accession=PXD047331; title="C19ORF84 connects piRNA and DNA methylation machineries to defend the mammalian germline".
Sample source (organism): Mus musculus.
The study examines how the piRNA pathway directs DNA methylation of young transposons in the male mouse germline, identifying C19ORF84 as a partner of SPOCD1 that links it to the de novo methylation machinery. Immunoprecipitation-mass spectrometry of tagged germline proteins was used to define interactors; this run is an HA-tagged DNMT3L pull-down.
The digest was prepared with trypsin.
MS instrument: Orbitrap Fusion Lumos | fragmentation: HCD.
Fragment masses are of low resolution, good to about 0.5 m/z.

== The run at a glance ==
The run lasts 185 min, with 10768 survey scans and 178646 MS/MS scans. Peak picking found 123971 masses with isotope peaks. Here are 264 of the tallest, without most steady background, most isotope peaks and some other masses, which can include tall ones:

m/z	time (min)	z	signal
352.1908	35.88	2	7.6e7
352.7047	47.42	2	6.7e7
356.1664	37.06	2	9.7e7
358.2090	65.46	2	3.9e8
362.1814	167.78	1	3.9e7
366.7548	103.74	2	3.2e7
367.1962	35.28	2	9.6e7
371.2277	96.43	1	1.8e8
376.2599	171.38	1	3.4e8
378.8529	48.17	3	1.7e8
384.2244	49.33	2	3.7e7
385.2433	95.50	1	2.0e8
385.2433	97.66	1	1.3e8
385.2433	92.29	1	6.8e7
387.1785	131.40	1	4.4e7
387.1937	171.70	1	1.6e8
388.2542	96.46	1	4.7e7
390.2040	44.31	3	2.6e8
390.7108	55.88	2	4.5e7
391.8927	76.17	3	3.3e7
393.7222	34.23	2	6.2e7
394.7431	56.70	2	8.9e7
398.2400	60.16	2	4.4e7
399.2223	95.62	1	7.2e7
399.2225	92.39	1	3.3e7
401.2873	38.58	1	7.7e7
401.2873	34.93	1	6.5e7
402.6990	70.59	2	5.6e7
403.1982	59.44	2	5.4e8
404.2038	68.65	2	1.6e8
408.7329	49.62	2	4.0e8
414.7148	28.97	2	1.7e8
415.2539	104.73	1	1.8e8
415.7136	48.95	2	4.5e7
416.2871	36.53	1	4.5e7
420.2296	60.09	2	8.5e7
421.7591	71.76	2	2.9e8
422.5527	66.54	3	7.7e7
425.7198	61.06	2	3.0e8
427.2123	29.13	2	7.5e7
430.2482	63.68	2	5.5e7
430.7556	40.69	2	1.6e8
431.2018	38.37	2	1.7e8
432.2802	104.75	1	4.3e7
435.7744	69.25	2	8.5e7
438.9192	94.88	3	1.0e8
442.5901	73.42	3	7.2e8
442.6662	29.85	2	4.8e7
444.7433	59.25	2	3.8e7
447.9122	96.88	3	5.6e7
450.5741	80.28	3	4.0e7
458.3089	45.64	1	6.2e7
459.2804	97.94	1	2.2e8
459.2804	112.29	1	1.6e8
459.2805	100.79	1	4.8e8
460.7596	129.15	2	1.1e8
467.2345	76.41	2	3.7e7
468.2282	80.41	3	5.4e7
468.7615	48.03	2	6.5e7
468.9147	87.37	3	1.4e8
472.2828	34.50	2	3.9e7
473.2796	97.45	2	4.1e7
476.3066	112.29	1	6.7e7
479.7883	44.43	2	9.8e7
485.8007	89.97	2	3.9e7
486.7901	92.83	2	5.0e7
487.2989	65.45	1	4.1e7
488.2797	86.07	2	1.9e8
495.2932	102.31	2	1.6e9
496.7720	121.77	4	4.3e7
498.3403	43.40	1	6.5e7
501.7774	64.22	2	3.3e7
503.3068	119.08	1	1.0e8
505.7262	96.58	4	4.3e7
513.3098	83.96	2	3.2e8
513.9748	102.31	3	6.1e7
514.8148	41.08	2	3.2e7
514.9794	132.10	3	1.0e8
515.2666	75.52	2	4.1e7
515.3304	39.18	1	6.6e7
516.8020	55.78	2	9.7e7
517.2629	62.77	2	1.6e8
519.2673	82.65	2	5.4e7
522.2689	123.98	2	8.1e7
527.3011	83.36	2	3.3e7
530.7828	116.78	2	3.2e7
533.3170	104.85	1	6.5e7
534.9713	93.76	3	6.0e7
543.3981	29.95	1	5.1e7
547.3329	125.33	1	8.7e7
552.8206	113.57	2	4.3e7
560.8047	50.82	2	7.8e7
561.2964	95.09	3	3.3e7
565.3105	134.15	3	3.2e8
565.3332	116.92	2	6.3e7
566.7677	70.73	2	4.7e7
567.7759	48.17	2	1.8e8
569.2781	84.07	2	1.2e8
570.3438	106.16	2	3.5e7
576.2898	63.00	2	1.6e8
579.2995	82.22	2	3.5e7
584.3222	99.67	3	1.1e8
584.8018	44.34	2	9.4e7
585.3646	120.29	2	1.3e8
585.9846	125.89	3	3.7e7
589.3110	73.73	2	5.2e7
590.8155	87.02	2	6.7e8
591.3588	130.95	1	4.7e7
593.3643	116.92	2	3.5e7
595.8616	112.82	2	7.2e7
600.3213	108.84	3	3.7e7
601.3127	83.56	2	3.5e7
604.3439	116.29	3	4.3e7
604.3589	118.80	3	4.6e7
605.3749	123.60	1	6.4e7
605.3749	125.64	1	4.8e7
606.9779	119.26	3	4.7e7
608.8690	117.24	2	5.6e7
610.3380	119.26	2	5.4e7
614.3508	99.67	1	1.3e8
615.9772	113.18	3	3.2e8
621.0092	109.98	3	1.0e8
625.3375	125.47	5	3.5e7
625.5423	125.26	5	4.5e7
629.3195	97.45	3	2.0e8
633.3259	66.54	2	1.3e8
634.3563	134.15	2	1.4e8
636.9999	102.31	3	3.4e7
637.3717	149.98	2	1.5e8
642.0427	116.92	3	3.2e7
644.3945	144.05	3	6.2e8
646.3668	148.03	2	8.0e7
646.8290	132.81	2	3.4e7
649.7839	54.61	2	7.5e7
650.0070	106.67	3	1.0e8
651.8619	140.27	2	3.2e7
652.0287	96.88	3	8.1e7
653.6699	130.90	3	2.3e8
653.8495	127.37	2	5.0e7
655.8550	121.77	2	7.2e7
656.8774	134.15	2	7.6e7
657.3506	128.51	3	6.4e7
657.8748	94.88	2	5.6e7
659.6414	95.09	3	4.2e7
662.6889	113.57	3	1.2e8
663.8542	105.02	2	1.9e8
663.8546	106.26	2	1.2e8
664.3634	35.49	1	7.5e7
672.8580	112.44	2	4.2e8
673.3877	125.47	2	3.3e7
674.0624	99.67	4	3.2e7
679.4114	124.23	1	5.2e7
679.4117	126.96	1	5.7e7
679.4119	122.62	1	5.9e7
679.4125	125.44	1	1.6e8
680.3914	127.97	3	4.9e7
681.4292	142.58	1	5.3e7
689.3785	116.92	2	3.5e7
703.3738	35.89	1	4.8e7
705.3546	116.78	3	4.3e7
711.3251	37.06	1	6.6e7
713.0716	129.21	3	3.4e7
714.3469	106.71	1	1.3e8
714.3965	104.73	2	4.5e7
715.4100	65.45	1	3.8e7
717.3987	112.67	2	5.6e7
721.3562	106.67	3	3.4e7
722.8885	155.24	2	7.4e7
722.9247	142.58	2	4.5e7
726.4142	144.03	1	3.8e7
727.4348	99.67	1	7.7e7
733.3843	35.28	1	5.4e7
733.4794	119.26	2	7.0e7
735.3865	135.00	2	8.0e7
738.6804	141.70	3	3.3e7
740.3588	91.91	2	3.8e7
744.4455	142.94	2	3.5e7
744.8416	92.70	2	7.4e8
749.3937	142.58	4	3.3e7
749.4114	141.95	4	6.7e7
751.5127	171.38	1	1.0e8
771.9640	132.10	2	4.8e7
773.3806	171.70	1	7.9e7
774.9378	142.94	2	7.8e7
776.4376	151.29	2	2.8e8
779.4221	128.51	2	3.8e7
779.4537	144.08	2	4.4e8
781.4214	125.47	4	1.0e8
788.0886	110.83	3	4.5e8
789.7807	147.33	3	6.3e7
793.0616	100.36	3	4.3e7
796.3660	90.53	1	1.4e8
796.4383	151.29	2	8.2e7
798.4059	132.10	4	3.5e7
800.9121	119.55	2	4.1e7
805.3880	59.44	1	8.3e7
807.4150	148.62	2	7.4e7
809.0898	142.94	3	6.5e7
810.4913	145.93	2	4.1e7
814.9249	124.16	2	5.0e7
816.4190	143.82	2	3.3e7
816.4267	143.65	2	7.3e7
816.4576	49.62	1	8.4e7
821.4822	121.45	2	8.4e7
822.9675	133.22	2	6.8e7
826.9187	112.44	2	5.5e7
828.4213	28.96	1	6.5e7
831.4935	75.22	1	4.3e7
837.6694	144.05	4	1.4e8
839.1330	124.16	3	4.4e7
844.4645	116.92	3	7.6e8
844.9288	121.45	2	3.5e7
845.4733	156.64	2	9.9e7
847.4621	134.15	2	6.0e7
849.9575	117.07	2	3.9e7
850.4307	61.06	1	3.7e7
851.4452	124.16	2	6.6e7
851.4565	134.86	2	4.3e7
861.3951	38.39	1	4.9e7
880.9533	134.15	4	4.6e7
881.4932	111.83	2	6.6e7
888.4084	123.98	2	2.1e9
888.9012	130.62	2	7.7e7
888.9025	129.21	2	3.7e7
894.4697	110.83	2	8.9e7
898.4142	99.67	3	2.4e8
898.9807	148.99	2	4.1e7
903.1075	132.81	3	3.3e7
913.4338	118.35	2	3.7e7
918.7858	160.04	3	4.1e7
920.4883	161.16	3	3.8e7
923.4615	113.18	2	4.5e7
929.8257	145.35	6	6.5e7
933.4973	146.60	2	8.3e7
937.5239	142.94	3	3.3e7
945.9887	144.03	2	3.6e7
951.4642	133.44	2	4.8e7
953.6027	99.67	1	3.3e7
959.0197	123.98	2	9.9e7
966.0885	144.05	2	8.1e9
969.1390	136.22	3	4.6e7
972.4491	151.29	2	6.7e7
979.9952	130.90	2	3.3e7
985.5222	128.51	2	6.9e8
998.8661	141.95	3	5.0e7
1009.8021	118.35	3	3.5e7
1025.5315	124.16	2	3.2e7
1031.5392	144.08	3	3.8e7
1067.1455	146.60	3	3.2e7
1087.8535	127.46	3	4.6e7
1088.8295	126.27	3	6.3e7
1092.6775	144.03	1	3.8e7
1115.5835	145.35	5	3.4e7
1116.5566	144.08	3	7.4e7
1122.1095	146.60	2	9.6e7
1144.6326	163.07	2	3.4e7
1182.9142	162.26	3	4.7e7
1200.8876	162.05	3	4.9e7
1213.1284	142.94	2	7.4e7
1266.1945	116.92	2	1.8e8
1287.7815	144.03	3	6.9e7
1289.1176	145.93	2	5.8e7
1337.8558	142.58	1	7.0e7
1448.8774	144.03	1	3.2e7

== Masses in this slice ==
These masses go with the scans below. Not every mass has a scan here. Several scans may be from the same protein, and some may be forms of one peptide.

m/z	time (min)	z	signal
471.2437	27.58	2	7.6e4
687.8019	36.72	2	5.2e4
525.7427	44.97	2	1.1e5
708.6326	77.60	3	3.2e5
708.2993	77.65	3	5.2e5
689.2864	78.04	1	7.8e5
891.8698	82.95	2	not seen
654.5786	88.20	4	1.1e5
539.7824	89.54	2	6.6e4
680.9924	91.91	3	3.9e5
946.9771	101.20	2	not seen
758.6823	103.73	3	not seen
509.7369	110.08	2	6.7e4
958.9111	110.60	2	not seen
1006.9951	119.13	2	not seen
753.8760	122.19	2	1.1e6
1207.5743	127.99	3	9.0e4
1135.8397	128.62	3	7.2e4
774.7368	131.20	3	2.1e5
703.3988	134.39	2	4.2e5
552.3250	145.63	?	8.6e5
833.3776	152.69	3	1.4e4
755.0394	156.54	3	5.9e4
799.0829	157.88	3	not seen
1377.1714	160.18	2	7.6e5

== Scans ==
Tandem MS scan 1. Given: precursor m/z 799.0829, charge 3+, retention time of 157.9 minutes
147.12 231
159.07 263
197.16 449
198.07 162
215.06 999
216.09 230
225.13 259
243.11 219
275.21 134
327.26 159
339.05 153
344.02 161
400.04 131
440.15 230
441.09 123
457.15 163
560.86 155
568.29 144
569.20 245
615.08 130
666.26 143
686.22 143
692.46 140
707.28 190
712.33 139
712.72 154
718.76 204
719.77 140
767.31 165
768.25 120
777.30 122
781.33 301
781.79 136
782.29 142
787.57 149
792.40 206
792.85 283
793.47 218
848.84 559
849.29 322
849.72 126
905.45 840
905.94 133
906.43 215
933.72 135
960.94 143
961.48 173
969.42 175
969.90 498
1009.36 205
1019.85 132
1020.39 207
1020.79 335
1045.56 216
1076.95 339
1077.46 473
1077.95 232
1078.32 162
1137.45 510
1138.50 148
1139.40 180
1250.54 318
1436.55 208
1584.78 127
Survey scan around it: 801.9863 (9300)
Fragment assignments:
m/z 147.12: y1
m/z 275.21: y2
m/z 666.26: y5
m/z 767.31: y6
m/z 1009.36: y8
m/z 1137.45: y9
m/z 1250.54: y10
m/z 1436.55: y11
m/z 718.76: y11 2+
m/z 792.40: y12 2+
m/z 848.84: y13 2+
m/z 905.45: y14 2+
m/z 969.90: y15 2+
m/z 1020.39: y16 2+
m/z 1077.46: y17 2+
m/z 243.11: b2
m/z 225.13: b2-H2O
m/z 339.05: b3-H2O
m/z 440.15: b4-H2O
m/z 568.29: b5-H2O
m/z 215.06: a2
m/z 569.20: y9 2+ or b5-NH3
m/z 159.07: Imm-W
m/z 1138.50: y9 M+1
Matches: {"EINTQILFWIQEITEM(ox)DKK": "firm"}
From: Testis-expressed protein 30 (Tex30, Q3TUU5)

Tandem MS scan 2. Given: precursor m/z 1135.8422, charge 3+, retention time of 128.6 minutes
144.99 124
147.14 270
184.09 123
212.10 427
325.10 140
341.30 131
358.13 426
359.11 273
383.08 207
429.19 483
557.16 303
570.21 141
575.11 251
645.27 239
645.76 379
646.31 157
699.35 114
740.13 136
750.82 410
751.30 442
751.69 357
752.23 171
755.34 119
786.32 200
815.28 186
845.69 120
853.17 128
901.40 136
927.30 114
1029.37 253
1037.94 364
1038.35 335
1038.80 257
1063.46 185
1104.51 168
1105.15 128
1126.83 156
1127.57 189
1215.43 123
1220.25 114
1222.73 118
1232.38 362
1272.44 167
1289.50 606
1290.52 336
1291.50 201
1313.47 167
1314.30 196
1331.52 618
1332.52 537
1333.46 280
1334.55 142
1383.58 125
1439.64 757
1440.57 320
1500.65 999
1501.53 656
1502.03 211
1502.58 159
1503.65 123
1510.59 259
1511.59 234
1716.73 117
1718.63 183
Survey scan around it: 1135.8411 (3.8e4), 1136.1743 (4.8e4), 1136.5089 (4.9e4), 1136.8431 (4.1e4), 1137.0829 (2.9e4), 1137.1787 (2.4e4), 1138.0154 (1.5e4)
Fragment assignments:
m/z 147.14: y1
m/z 358.13: y3
m/z 429.19: y4
m/z 557.16: y5
m/z 786.32: y7
m/z 1063.46: y9
m/z 1289.50: y11
m/z 645.76: y11 2+
m/z 1500.65: y13
m/z 751.30: y13 2+
m/z 815.28: y14 2+
m/z 1716.73: y15
m/z 1037.94: y18 2+
m/z 853.17: b7
m/z 1232.38: b10
m/z 1331.52: b11
m/z 845.69: b14 2+
m/z 1272.44: y11-NH3
m/z 1215.43: b10-NH3
m/z 1313.47: b11-H2O
m/z 1029.37: y18-NH3 2+ or y18-H2O 2+
m/z 1290.52: y11 M+1
m/z 1332.52: b11 M+1
m/z 1501.53: y13 M+1
Matches: {"IGEFC(cam)M(ox)VYSEVPNFSEPNPEYNTQQAPNK": "good"}
From: SOSS complex subunit B1 (Nabp2, Q8R2Y9)

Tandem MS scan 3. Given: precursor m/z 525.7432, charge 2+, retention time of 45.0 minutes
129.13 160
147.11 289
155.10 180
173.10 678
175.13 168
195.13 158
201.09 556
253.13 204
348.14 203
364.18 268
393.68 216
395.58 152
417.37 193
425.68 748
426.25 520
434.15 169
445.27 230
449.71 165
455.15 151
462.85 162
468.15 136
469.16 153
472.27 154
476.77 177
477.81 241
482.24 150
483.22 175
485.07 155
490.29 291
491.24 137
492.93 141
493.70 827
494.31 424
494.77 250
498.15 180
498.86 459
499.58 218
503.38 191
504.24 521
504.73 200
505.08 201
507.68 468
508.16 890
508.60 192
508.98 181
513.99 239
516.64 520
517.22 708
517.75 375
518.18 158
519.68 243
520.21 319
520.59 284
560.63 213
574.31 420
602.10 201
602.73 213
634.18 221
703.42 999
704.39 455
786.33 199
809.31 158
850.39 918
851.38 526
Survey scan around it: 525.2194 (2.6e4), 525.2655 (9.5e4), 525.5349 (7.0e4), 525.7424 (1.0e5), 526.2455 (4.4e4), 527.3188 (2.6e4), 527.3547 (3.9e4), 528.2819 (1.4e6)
Fragment assignments:
m/z 147.11: y1
m/z 445.27: y4
m/z 574.31: y5
m/z 703.42: y6
m/z 850.39: y7
m/z 425.68: y7 2+
m/z 490.29: y8 2+
m/z 201.09: b2
m/z 348.14: b3
m/z 129.13: y1-H2O
m/z 173.10: a2
m/z 516.64: p-H2O 2+
m/z 704.39: y6 M+1
m/z 851.38: y7 M+1
Matches: {"AEM(ox)EEANIK": "firm"}
From: Dehydrogenase/reductase SDR family member 7B (Dhrs7b, Q99J47)

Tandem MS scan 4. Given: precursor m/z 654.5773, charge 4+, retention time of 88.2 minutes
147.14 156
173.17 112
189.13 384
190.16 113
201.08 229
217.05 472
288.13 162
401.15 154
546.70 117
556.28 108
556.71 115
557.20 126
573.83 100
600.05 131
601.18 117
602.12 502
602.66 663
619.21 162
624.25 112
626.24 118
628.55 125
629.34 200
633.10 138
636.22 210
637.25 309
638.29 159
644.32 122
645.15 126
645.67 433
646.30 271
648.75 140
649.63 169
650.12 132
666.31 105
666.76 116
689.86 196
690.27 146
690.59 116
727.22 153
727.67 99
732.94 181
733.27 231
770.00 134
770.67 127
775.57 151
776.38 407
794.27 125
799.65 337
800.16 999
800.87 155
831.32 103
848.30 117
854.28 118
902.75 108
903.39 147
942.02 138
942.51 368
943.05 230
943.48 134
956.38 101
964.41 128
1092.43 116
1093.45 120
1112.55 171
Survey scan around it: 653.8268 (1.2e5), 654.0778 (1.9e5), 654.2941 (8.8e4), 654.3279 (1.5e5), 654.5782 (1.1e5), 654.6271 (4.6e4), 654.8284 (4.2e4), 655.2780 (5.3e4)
Fragment assignments: no assignments
Matches: no peptide assigned

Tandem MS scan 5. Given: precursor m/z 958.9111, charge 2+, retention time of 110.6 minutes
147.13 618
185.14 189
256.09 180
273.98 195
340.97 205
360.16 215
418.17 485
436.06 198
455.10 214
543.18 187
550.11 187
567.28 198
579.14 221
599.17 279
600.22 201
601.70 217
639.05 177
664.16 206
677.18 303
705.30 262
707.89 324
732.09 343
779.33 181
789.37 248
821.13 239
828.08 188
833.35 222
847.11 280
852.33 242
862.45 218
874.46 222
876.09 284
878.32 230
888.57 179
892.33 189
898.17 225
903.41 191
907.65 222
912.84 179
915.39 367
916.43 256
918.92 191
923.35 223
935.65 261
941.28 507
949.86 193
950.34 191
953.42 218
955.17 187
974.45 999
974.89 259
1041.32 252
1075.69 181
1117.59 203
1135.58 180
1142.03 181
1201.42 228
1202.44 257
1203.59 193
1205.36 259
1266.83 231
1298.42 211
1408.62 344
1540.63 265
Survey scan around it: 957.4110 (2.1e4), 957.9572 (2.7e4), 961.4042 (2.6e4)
Fragment assignments: no assignments
Matches: no peptide assigned

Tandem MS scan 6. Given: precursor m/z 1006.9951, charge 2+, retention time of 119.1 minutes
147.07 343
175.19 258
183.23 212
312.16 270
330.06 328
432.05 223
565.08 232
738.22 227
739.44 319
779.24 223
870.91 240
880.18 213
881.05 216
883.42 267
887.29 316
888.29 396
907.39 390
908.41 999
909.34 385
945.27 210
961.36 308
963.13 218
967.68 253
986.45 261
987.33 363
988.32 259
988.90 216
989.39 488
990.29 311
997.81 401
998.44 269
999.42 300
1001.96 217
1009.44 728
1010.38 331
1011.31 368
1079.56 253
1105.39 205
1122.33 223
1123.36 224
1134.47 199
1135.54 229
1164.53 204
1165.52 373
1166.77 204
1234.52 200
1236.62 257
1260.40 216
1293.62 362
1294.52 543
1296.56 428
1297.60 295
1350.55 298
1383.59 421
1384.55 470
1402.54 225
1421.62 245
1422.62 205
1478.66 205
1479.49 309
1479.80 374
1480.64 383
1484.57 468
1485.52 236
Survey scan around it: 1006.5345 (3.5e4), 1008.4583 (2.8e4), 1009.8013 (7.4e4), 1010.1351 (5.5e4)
Fragment assignments:
m/z 175.19: y1
m/z 432.05: y4
m/z 779.24: y7
m/z 908.41: y8
m/z 1009.44: y9
m/z 1296.56: y12
m/z 1383.59: y13
m/z 1484.57: y14
m/z 330.06: b3
m/z 1105.39: b11
m/z 1234.52: b12
m/z 312.16: b3-H2O
m/z 986.45: b10-H2O
m/z 997.81: p-H2O 2+
m/z 909.34: y8 M+1
m/z 1010.38: y9 M+1
m/z 1297.60: y12 M+1
m/z 1485.52: y14 M+1
Matches: {"ESLAQTSSSITESLM(ox)GISR": "firm"}
From: Vesicle transport protein SEC20 (Bnip1, Q6QD59)

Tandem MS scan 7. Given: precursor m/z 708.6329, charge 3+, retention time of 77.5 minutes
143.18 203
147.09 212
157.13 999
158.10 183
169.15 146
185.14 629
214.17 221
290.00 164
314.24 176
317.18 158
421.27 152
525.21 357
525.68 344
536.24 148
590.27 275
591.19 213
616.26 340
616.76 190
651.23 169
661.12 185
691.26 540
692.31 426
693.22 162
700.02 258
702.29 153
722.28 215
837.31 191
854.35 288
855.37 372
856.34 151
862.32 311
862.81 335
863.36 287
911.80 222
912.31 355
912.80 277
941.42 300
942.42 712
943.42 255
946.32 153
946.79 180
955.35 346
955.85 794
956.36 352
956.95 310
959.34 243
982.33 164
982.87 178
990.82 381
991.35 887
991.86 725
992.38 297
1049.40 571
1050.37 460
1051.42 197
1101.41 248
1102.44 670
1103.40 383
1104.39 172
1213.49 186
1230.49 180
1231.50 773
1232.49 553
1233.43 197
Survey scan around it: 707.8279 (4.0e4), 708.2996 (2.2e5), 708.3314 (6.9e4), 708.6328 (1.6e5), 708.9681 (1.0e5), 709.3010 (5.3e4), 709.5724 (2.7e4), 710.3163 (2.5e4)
Fragment assignments:
m/z 421.27: y3
m/z 536.24: y4
m/z 651.23: y5
m/z 722.28: y6
m/z 837.31: y7
m/z 1049.40: y9
m/z 525.21: y9 2+
m/z 862.81: y14 2+
m/z 912.31: y15 2+
m/z 955.85: y16 2+
m/z 991.35: y17 2+
m/z 661.12: y17 3+
m/z 143.18: b2
m/z 214.17: b3
m/z 157.13: y1-H2O
m/z 700.02: y12-H2O 2+
m/z 702.29: p-H2O 3+
m/z 1050.37: y9 M+1
Matches: {"AAASVM(ox)C(cam)HTEPDDADDFVR isolated at M+1": "firm"}
From: Testis-expressed protein 30 (Tex30, Q3TUU5)

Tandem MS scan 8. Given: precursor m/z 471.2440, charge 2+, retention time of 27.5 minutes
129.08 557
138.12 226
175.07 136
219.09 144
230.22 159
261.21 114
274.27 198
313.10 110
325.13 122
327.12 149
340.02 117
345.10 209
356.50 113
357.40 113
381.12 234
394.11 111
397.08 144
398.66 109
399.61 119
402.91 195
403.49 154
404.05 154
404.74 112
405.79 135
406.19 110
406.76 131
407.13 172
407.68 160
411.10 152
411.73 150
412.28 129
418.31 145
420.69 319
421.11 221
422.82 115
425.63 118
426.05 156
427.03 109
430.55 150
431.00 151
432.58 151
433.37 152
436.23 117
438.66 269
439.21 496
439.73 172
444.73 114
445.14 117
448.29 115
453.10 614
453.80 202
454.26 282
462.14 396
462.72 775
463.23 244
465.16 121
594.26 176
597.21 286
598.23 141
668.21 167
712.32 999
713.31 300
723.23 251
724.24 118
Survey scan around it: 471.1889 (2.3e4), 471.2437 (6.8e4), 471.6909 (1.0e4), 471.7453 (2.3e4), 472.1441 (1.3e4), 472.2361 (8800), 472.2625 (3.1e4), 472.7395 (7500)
Fragment assignments:
m/z 175.07: y1
m/z 274.27: y2
m/z 597.21: y5
m/z 712.32: y6
m/z 420.69: y7 2+
m/z 230.22: b2
m/z 345.10: b3
m/z 668.21: b6
m/z 327.12: b3-H2O
m/z 462.14: p-H2O 2+
m/z 598.23: y5 M+1
m/z 713.31: y6 M+1
Matches: {"TKDGHEVR": "firm"}
From: SOSS complex subunit B1 (Nabp2, Q8R2Y9) (or a close relative)

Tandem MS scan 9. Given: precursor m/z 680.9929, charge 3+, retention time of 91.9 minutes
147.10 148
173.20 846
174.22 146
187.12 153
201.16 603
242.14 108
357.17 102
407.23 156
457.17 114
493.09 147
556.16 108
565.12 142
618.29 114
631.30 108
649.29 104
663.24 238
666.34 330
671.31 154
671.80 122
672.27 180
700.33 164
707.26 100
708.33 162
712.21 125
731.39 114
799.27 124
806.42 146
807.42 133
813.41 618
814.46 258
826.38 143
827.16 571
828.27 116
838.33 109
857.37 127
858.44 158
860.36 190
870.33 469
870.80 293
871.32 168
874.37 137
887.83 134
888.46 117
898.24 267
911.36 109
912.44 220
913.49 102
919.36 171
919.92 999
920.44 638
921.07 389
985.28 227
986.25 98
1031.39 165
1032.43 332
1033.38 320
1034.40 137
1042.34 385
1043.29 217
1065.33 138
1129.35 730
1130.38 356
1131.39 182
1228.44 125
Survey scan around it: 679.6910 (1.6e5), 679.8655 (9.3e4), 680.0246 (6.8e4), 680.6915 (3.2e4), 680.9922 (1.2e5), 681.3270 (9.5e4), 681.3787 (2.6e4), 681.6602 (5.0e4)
Fragment assignments:
m/z 147.10: y1
m/z 712.21: y5
m/z 827.16: y6
m/z 898.24: y7
m/z 985.28: y8
m/z 493.09: y8 2+
m/z 1042.34: y9
m/z 1129.35: y10
m/z 1228.44: y11
m/z 242.14: b2
m/z 357.17: b3
m/z 666.34: b6
m/z 813.41: b7
m/z 407.23: b7 2+
m/z 912.44: b8
m/z 556.16: y10-H2O 2+
m/z 649.29: b6-NH3
m/z 874.37: b16-H2O 2+
m/z 565.12: y10 2+ or y4-H2O
m/z 814.46: b7 M+1
m/z 828.27: y6 M+1
m/z 913.49: b8 M+1
m/z 986.25: y8 M+1
m/z 1043.29: y9 M+1
m/z 1130.38: y10 M+1
Matches: {"IKDPVLFVSGSADEM(ox)C(cam)EK": "firm"}
From: Testis-expressed protein 30 (Tex30, Q3TUU5)

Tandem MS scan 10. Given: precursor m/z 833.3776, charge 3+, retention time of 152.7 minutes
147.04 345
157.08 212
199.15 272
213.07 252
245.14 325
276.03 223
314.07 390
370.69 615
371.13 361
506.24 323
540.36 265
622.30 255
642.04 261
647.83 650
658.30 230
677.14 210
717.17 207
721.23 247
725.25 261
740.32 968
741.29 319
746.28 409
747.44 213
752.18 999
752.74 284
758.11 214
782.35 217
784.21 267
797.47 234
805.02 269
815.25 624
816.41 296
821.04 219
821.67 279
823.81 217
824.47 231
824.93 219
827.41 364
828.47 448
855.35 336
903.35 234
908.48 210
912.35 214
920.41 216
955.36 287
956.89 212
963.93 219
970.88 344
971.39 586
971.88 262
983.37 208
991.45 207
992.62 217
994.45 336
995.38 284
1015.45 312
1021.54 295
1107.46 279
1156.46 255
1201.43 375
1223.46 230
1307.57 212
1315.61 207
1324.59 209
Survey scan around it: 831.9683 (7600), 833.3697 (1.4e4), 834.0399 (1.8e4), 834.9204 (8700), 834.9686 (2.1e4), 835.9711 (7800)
Fragment assignments:
m/z 506.24: y4
m/z 740.32: y6
m/z 370.69: y6 2+
m/z 855.35: y7
m/z 1315.61: y11
m/z 658.30: y11 2+
m/z 971.39: y16 2+
m/z 647.83: y16 3+
m/z 1021.54: y17 2+
m/z 752.18: y19 3+
m/z 245.14: b2
m/z 157.08: y1-H2O
m/z 784.21: b7-H2O
m/z 314.07: a3
m/z 827.41: p-H2O 3+
m/z 741.29: y6 M+1
Matches: {"EDPDTPM(ox)SFFDFVVDPHSFPR": "fair", "FQLEDDGEFYM(ox)IGSEVGNYLR": "speculative"}
From: Non-structural maintenance of chromosomes element 4 (Nsmce4a, G3XA30), if the peptide is right

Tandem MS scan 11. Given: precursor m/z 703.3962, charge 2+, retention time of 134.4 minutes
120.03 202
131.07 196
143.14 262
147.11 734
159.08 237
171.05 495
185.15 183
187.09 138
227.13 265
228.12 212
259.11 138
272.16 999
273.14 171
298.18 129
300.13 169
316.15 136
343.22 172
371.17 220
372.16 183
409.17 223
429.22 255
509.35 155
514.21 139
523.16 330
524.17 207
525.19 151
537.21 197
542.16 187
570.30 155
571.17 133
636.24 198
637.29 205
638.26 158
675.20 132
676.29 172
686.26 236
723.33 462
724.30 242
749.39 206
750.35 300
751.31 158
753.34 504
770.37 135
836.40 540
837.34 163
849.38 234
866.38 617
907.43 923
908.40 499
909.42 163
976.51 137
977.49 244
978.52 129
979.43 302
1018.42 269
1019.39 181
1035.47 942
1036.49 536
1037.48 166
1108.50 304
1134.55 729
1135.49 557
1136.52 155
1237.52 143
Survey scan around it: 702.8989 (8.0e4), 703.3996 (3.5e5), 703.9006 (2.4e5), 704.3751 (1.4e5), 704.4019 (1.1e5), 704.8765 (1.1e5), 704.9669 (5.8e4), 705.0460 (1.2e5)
Fragment assignments:
m/z 147.11: y1
m/z 409.17: y3
m/z 537.21: y4
m/z 723.33: y5
m/z 836.40: y6
m/z 907.43: y7
m/z 1035.47: y8
m/z 1134.55: y9
m/z 272.16: b3
m/z 371.17: b4
m/z 570.30: b6
m/z 979.43: b9-H2O
m/z 131.07: a2
m/z 343.22: a4
m/z 724.30: y5 M+1
m/z 837.34: y6 M+1
m/z 908.40: y7 M+1
m/z 1036.49: y8 M+1
m/z 1135.49: y9 M+1
Matches: {"SAIVQALWQYVK": "firm"}
From: SWI/SNF-related matrix-associated actin-dependent regulator of chromatin subfamily D member 3 (Smarcd3, Q6P9Z1)

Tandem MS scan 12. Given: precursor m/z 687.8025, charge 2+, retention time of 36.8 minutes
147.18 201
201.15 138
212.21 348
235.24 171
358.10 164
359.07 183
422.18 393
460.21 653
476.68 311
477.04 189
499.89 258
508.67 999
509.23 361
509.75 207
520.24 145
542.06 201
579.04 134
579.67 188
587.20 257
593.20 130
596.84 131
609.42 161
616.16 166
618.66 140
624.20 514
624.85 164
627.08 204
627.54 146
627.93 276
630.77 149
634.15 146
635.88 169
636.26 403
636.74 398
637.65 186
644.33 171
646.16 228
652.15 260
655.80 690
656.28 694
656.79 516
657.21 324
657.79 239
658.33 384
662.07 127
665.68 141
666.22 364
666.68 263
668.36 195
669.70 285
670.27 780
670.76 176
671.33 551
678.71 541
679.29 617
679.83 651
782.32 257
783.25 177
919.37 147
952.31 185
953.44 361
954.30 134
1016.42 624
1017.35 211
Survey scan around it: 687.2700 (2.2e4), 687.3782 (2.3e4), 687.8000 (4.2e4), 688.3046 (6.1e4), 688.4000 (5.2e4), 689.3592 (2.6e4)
Fragment assignments:
m/z 147.18: y1
m/z 422.18: y4
m/z 624.20: y6
m/z 782.32: y8
m/z 919.37: y9
m/z 460.21: y9 2+
m/z 1016.42: y10
m/z 508.67: y10 2+
m/z 359.07: b4
m/z 593.20: b6
m/z 953.44: b10
m/z 678.71: p-H2O 2+
m/z 954.30: b10 M+1
m/z 1017.35: y10 M+1
Matches: {"GTAEPHSASDAGM(ox)K": "firm"}
From: Lysophosphatidylserine lipase ABHD12 (Abhd12, Q99LR1)

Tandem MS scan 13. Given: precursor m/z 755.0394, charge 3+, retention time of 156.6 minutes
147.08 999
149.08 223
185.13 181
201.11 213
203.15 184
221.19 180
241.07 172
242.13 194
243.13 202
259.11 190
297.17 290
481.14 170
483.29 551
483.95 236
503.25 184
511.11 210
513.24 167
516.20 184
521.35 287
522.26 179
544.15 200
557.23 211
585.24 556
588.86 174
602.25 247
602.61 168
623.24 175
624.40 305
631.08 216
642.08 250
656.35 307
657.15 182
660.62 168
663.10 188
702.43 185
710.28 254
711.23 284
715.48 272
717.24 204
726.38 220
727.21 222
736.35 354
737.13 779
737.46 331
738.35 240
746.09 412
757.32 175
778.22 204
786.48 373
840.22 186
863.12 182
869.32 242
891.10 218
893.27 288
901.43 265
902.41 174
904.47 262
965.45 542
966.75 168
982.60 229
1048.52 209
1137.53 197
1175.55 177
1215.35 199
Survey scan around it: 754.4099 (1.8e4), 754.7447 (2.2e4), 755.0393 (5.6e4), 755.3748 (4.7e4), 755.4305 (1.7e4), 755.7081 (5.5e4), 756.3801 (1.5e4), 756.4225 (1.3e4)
Fragment assignments:
m/z 147.08: y1
m/z 503.25: y5
m/z 602.25: y6
m/z 715.48: y7
m/z 786.48: y8
m/z 901.43: y9
m/z 1048.52: y10
m/z 711.23: y13 2+
m/z 585.24: b6
m/z 702.43: y13-H2O 2+
m/z 557.23: a6
m/z 902.41: y9 M+1
Matches: {"GPVM(ox)ALPC(cam)EEDFDALVSAVVK": "good"}
From: DNA-binding protein SMUBP-2 (Ighmbp2, P40694)

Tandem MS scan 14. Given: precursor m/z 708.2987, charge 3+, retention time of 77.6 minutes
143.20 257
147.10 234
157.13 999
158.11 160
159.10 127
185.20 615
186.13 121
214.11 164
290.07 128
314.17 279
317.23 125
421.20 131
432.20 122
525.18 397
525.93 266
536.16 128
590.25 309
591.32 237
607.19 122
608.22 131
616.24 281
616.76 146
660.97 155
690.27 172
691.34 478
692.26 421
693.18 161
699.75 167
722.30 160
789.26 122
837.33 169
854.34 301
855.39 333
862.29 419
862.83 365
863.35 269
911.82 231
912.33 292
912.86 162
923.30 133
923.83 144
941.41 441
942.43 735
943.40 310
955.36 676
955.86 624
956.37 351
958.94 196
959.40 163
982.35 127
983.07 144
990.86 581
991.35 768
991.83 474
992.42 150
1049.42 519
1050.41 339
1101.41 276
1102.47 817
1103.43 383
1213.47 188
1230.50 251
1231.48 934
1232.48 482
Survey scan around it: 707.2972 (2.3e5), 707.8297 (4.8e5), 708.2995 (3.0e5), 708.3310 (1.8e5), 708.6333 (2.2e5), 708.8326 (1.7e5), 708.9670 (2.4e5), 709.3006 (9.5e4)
Fragment assignments:
m/z 421.20: y3
m/z 536.16: y4
m/z 722.30: y6
m/z 837.33: y7
m/z 1049.42: y9
m/z 525.18: y9 2+
m/z 789.26: y13 2+
m/z 862.29: y14 2+
m/z 912.33: y15 2+
m/z 955.36: y16 2+
m/z 991.35: y17 2+
m/z 143.20: b2
m/z 214.11: b3
m/z 157.13: y1-H2O
m/z 1050.41: y9 M+1
Matches: {"AAASVM(ox)C(cam)HTEPDDADDFVR": "firm"}
From: Testis-expressed protein 30 (Tex30, Q3TUU5)

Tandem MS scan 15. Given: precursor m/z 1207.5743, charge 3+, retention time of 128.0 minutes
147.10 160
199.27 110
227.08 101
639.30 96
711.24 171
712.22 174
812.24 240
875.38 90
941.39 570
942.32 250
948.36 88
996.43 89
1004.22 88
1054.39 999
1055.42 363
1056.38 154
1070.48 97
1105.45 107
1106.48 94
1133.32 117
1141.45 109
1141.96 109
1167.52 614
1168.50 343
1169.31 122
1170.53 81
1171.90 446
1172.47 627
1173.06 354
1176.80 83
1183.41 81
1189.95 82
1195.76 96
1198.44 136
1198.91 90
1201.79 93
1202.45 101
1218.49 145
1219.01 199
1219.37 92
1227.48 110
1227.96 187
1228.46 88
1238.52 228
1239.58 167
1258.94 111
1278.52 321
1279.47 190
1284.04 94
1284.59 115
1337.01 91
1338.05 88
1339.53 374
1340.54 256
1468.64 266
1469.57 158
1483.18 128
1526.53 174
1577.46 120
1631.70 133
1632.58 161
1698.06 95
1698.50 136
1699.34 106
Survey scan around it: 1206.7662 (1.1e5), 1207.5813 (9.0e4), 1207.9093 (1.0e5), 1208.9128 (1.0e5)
Fragment assignments:
m/z 711.24: y5
m/z 812.24: y6
m/z 941.39: y7
m/z 1054.39: y8
m/z 1167.52: y9
m/z 1238.52: y10
m/z 1339.53: y11
m/z 1468.64: y12
m/z 1631.70: y13
m/z 1172.47: y19 2+
m/z 1337.01: y23 2+
m/z 1483.18: y25 2+
m/z 1526.53: y26 2+
m/z 1698.06: y30 2+
m/z 227.08: b2
m/z 948.36: b9
m/z 1278.52: b13
m/z 1141.45: b21 2+
m/z 1227.96: b23 2+
m/z 1284.04: b24 2+
m/z 639.30: b7-H2O
m/z 1218.49: b23-H2O 2+
m/z 1201.79: p-H2O 3+
m/z 942.32: y7 M+1
m/z 1055.42: y8 M+1
m/z 1168.50: y9 M+1
m/z 1239.58: y10 M+1
m/z 1279.47: b13 M+1
m/z 1469.57: y12 M+1
Matches: {"LLGGQTSYQSAGDPKEDELYETAIIETNC(cam)VYR": "firm"}
From: Supervillin (Svil, Q8K4L3)

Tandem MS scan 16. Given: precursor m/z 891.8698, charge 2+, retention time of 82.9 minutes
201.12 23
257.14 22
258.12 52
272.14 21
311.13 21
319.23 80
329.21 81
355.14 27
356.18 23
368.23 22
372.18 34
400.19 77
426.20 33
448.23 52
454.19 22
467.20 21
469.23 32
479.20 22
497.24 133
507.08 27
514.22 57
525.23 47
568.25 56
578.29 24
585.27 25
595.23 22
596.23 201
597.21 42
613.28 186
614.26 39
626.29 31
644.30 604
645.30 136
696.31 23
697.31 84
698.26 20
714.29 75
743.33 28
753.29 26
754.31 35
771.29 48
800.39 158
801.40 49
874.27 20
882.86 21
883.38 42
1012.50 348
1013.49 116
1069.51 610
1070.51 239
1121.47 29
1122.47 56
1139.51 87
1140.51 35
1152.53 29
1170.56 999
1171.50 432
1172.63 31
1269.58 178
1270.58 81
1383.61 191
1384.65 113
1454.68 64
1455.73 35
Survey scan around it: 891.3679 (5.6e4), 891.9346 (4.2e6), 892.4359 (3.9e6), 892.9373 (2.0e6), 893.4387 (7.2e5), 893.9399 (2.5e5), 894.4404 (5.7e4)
Fragment assignments: no assignments
Matches: no confident match

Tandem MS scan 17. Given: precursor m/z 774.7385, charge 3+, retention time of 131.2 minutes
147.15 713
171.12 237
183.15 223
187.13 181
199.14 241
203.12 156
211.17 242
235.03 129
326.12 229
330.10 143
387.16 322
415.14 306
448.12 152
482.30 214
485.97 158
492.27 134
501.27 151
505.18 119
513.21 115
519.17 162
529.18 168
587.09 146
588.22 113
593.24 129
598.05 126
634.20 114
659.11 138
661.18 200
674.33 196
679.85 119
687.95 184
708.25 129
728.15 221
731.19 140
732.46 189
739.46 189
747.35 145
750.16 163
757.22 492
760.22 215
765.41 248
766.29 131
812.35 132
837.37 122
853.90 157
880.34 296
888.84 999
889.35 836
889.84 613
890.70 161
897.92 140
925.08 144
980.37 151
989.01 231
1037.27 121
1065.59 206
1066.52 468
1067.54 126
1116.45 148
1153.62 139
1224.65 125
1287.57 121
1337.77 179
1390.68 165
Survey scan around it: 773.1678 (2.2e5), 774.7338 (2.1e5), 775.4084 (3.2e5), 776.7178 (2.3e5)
Fragment assignments:
m/z 147.15: y1
m/z 880.34: y7
m/z 1066.52: y9
m/z 1390.68: y12
m/z 888.84: y15 2+
m/z 593.24: y15 3+
m/z 989.01: y17 2+
m/z 199.14: b2
m/z 415.14: b4-H2O
m/z 171.12: a2
m/z 1067.54: y9 M+1
Matches: {"VVFSIPC(cam)EPNLDALIQNQHK": "speculative", "LLTSDVQDIAQFPYKGDGLNK": "speculative"}

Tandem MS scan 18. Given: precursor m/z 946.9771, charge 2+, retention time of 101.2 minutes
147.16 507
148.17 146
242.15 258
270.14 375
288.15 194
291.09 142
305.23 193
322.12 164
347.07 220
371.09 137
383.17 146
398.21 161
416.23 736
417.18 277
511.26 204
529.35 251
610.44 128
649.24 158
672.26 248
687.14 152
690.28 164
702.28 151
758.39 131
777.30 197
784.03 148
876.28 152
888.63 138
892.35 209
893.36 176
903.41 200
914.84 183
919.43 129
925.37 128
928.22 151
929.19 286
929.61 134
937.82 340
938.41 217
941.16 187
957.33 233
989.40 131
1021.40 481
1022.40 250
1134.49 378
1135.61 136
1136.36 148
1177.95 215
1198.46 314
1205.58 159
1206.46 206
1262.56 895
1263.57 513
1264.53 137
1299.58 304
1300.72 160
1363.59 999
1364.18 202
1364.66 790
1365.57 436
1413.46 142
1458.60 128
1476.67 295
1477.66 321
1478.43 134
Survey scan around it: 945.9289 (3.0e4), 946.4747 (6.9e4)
Fragment assignments:
m/z 147.16: y1
m/z 649.24: y5
m/z 777.30: y6
m/z 892.35: y7
m/z 1021.40: y8
m/z 1134.49: y9
m/z 1205.58: y10
m/z 1262.56: y11
m/z 1363.59: y12
m/z 1476.67: y13
m/z 288.15: b3
m/z 416.23: b4
m/z 529.35: b5
m/z 758.39: b8
m/z 242.15: y2-H2O
m/z 371.09: y3-NH3
m/z 270.14: b3-H2O
m/z 398.21: b4-H2O
m/z 511.26: b5-H2O
m/z 937.82: p-H2O 2+
m/z 417.18: b4 M+1
m/z 1022.40: y8 M+1
m/z 1135.61: y9 M+1
m/z 1263.57: y11 M+1
m/z 1477.66: y13 M+1
Matches: {"SSIQITGALEDQM(ox)NQLK isolated at M+1": "good"}

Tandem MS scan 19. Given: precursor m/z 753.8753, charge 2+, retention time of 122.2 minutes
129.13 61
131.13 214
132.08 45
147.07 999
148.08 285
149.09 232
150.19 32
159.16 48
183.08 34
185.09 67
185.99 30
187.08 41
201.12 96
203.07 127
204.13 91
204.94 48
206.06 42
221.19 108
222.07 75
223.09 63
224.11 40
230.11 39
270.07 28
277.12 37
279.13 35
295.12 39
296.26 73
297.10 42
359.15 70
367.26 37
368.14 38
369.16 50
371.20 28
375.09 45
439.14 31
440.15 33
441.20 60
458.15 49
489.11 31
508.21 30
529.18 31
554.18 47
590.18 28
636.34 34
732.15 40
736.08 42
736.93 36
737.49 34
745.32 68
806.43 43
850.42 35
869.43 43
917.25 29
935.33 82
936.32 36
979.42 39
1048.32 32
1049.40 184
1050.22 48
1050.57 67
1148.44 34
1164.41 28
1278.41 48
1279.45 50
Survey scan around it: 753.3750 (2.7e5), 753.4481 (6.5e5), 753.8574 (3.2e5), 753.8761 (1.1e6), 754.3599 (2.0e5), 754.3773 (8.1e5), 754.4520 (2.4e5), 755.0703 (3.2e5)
Fragment assignments:
m/z 147.07: y1
m/z 204.13: y2
m/z 489.11: y5
m/z 636.34: y6
m/z 368.14: y7 2+
m/z 850.42: y8
m/z 1049.40: y10
m/z 159.16: b2
m/z 230.11: b3
m/z 359.15: b4
m/z 458.15: b5
m/z 529.18: b6
m/z 129.13: y1-H2O
m/z 187.08: y2-NH3
m/z 440.15: b5-H2O
m/z 131.13: a2
m/z 1050.22: y10 M+1
Matches: {"SAAEVAQDVFDAVGK": "firm"}
From: Dehydrogenase/reductase SDR family member 7B (Dhrs7b, Q99J47)

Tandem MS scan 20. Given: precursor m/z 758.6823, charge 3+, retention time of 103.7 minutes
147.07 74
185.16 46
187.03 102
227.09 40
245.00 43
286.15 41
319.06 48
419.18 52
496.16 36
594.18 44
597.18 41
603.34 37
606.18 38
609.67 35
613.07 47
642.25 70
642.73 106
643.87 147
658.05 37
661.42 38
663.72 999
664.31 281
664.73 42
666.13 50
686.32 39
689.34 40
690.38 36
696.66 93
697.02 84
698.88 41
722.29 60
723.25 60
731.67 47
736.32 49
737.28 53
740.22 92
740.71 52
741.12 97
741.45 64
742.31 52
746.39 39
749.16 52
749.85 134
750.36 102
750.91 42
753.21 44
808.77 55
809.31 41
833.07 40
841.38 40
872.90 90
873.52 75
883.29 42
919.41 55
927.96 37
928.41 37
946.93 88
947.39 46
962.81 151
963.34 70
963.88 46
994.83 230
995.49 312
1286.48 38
Fragment assignments:
m/z 919.41: y7
m/z 872.90: y15 2+
m/z 994.83: y17 2+
m/z 663.72: y17 3+
m/z 696.66: y18 3+
m/z 187.03: b2
m/z 286.15: b3
m/z 642.73: b12 2+
Matches: {"GEVPM(ox)EGNLLEVAC(cam)HC(cam)SSLR": "good"}
From: Supervillin (Svil, Q8K4L3)

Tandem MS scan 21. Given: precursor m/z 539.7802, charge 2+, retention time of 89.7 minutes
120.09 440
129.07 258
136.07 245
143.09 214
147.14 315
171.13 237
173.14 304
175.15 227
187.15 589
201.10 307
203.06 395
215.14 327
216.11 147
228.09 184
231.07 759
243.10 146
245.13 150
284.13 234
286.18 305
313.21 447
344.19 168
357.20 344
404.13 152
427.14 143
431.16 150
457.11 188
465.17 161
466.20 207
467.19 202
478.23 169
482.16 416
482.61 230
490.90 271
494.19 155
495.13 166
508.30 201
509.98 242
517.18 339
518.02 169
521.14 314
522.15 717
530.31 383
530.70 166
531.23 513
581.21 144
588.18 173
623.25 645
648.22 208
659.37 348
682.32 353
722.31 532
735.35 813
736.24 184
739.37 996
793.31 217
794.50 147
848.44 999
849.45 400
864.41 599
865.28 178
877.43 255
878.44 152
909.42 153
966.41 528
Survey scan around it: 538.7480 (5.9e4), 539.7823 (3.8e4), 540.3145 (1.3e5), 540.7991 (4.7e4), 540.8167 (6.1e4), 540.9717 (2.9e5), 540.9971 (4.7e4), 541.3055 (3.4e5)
Fragment assignments:
m/z 175.15: y1
m/z 735.35: y7
m/z 848.44: y8
m/z 231.07: b2
m/z 344.19: b3
m/z 228.09: y2-H2O
m/z 203.06: a2
m/z 588.18: y6 or b5
m/z 530.70: p-H2O 2+
m/z 120.09: Imm-F
m/z 736.24: y7 M+1
m/z 849.45: y8 M+1
Matches: {"TEIFPGTSAR": "firm"}
From: Histone-lysine N-methyltransferase PRDM9 (Prdm9, Q96EQ9)

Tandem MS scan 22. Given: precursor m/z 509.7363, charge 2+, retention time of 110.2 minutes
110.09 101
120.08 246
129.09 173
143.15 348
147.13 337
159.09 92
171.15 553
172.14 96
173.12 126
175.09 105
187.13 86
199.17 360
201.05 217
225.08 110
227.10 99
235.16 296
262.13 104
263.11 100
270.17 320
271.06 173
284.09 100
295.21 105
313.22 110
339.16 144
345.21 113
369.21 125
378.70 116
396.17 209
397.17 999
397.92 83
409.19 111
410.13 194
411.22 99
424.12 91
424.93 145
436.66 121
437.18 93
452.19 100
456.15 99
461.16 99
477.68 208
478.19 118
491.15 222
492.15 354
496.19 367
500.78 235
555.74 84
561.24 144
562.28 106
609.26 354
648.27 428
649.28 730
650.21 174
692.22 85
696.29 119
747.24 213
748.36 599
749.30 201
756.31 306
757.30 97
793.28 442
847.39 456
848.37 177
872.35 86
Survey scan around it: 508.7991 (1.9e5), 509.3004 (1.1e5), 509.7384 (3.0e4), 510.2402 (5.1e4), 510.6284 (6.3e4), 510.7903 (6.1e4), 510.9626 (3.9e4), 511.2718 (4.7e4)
Fragment assignments:
m/z 175.09: y1
m/z 262.13: y2
m/z 409.19: y3
m/z 496.19: y4
m/z 609.26: y5
m/z 756.31: y6
m/z 378.70: y6 2+
m/z 452.19: y7 2+
m/z 410.13: b3
m/z 478.19: y4-H2O
m/z 235.16: a2
m/z 500.78: p-H2O 2+
m/z 120.08: Imm-F
Matches: {"DFM(ox)LSFSR": "firm"}
From: SWI/SNF-related matrix-associated actin-dependent regulator of chromatin subfamily D member 3 (Smarcd3, Q6P9Z1)

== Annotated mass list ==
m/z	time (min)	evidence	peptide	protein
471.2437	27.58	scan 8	TKDGHEVR	Nabp2 (or a close relative)
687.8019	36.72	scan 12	GTAEPHSASDAGM(ox)K	Abhd12
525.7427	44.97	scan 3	AEM(ox)EEANIK	Dhrs7b
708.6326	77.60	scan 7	AAASVM(ox)C(cam)HTEPDDADDFVR isolated at M+1	Tex30
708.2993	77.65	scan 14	AAASVM(ox)C(cam)HTEPDDADDFVR	Tex30
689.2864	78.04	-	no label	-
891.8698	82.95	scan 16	no label	-
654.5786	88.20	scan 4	no label	-
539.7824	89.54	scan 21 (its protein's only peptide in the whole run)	TEIFPGTSAR	Prdm9 (rests on one peptide)
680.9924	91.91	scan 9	IKDPVLFVSGSADEM(ox)C(cam)EK	Tex30
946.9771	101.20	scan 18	SSIQITGALEDQM(ox)NQLK isolated at M+1	-
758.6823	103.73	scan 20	GEVPM(ox)EGNLLEVAC(cam)HC(cam)SSLR	Svil
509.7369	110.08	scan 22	DFM(ox)LSFSR	Smarcd3
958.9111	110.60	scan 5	no label	-
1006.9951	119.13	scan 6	ESLAQTSSSITESLM(ox)GISR	Bnip1
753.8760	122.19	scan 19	SAAEVAQDVFDAVGK	Dhrs7b
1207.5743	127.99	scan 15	LLGGQTSYQSAGDPKEDELYETAIIETNC(cam)VYR	Svil
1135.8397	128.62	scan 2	IGEFC(cam)M(ox)VYSEVPNFSEPNPEYNTQQAPNK	Nabp2
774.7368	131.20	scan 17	VVFSIPC(cam)EPNLDALIQNQHK (only a guess)	-
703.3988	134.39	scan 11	SAIVQALWQYVK	Smarcd3
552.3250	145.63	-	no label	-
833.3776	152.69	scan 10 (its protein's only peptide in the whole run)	EDPDTPM(ox)SFFDFVVDPHSFPR (uncertain)	Nsmce4a, if the peptide is right (rests on one peptide)
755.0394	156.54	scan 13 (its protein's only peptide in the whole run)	GPVM(ox)ALPC(cam)EEDFDALVSAVVK	Ighmbp2 (rests on one peptide)
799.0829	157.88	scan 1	EINTQILFWIQEITEM(ox)DKK	Tex30
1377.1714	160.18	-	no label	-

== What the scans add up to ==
- Scans 1, 7, 9 and 14: 3 peptides of Testis-expressed protein 30 (Tex30, Q3TUU5). These scans cover residues 107-125, 151-168 and 207-225 of its 225 residues.
- Scans 2 and 8: 2 peptides of SOSS complex subunit B1 (Nabp2, Q8R2Y9). These scans cover residues 32-39 and 95-123 of its 212 residues. 1 of the peptides could also come from a close relative.
- Scans 3 and 19: 2 peptides of Dehydrogenase/reductase SDR family member 7B (Dhrs7b, Q99J47). These scans cover residues 221-229 and 266-280 of its 323 residues.
- Scans 11 and 22: 2 peptides of SWI/SNF-related matrix-associated actin-dependent regulator of chromatin subfamily D member 3 (Smarcd3, Q6P9Z1). These scans cover residues 281-292 and 407-414 of its 483 residues.
- Scans 15 and 20: 2 peptides of Supervillin (Svil, Q8K4L3). These scans cover residues 1492-1523 and 1844-1863 of its 2170 residues.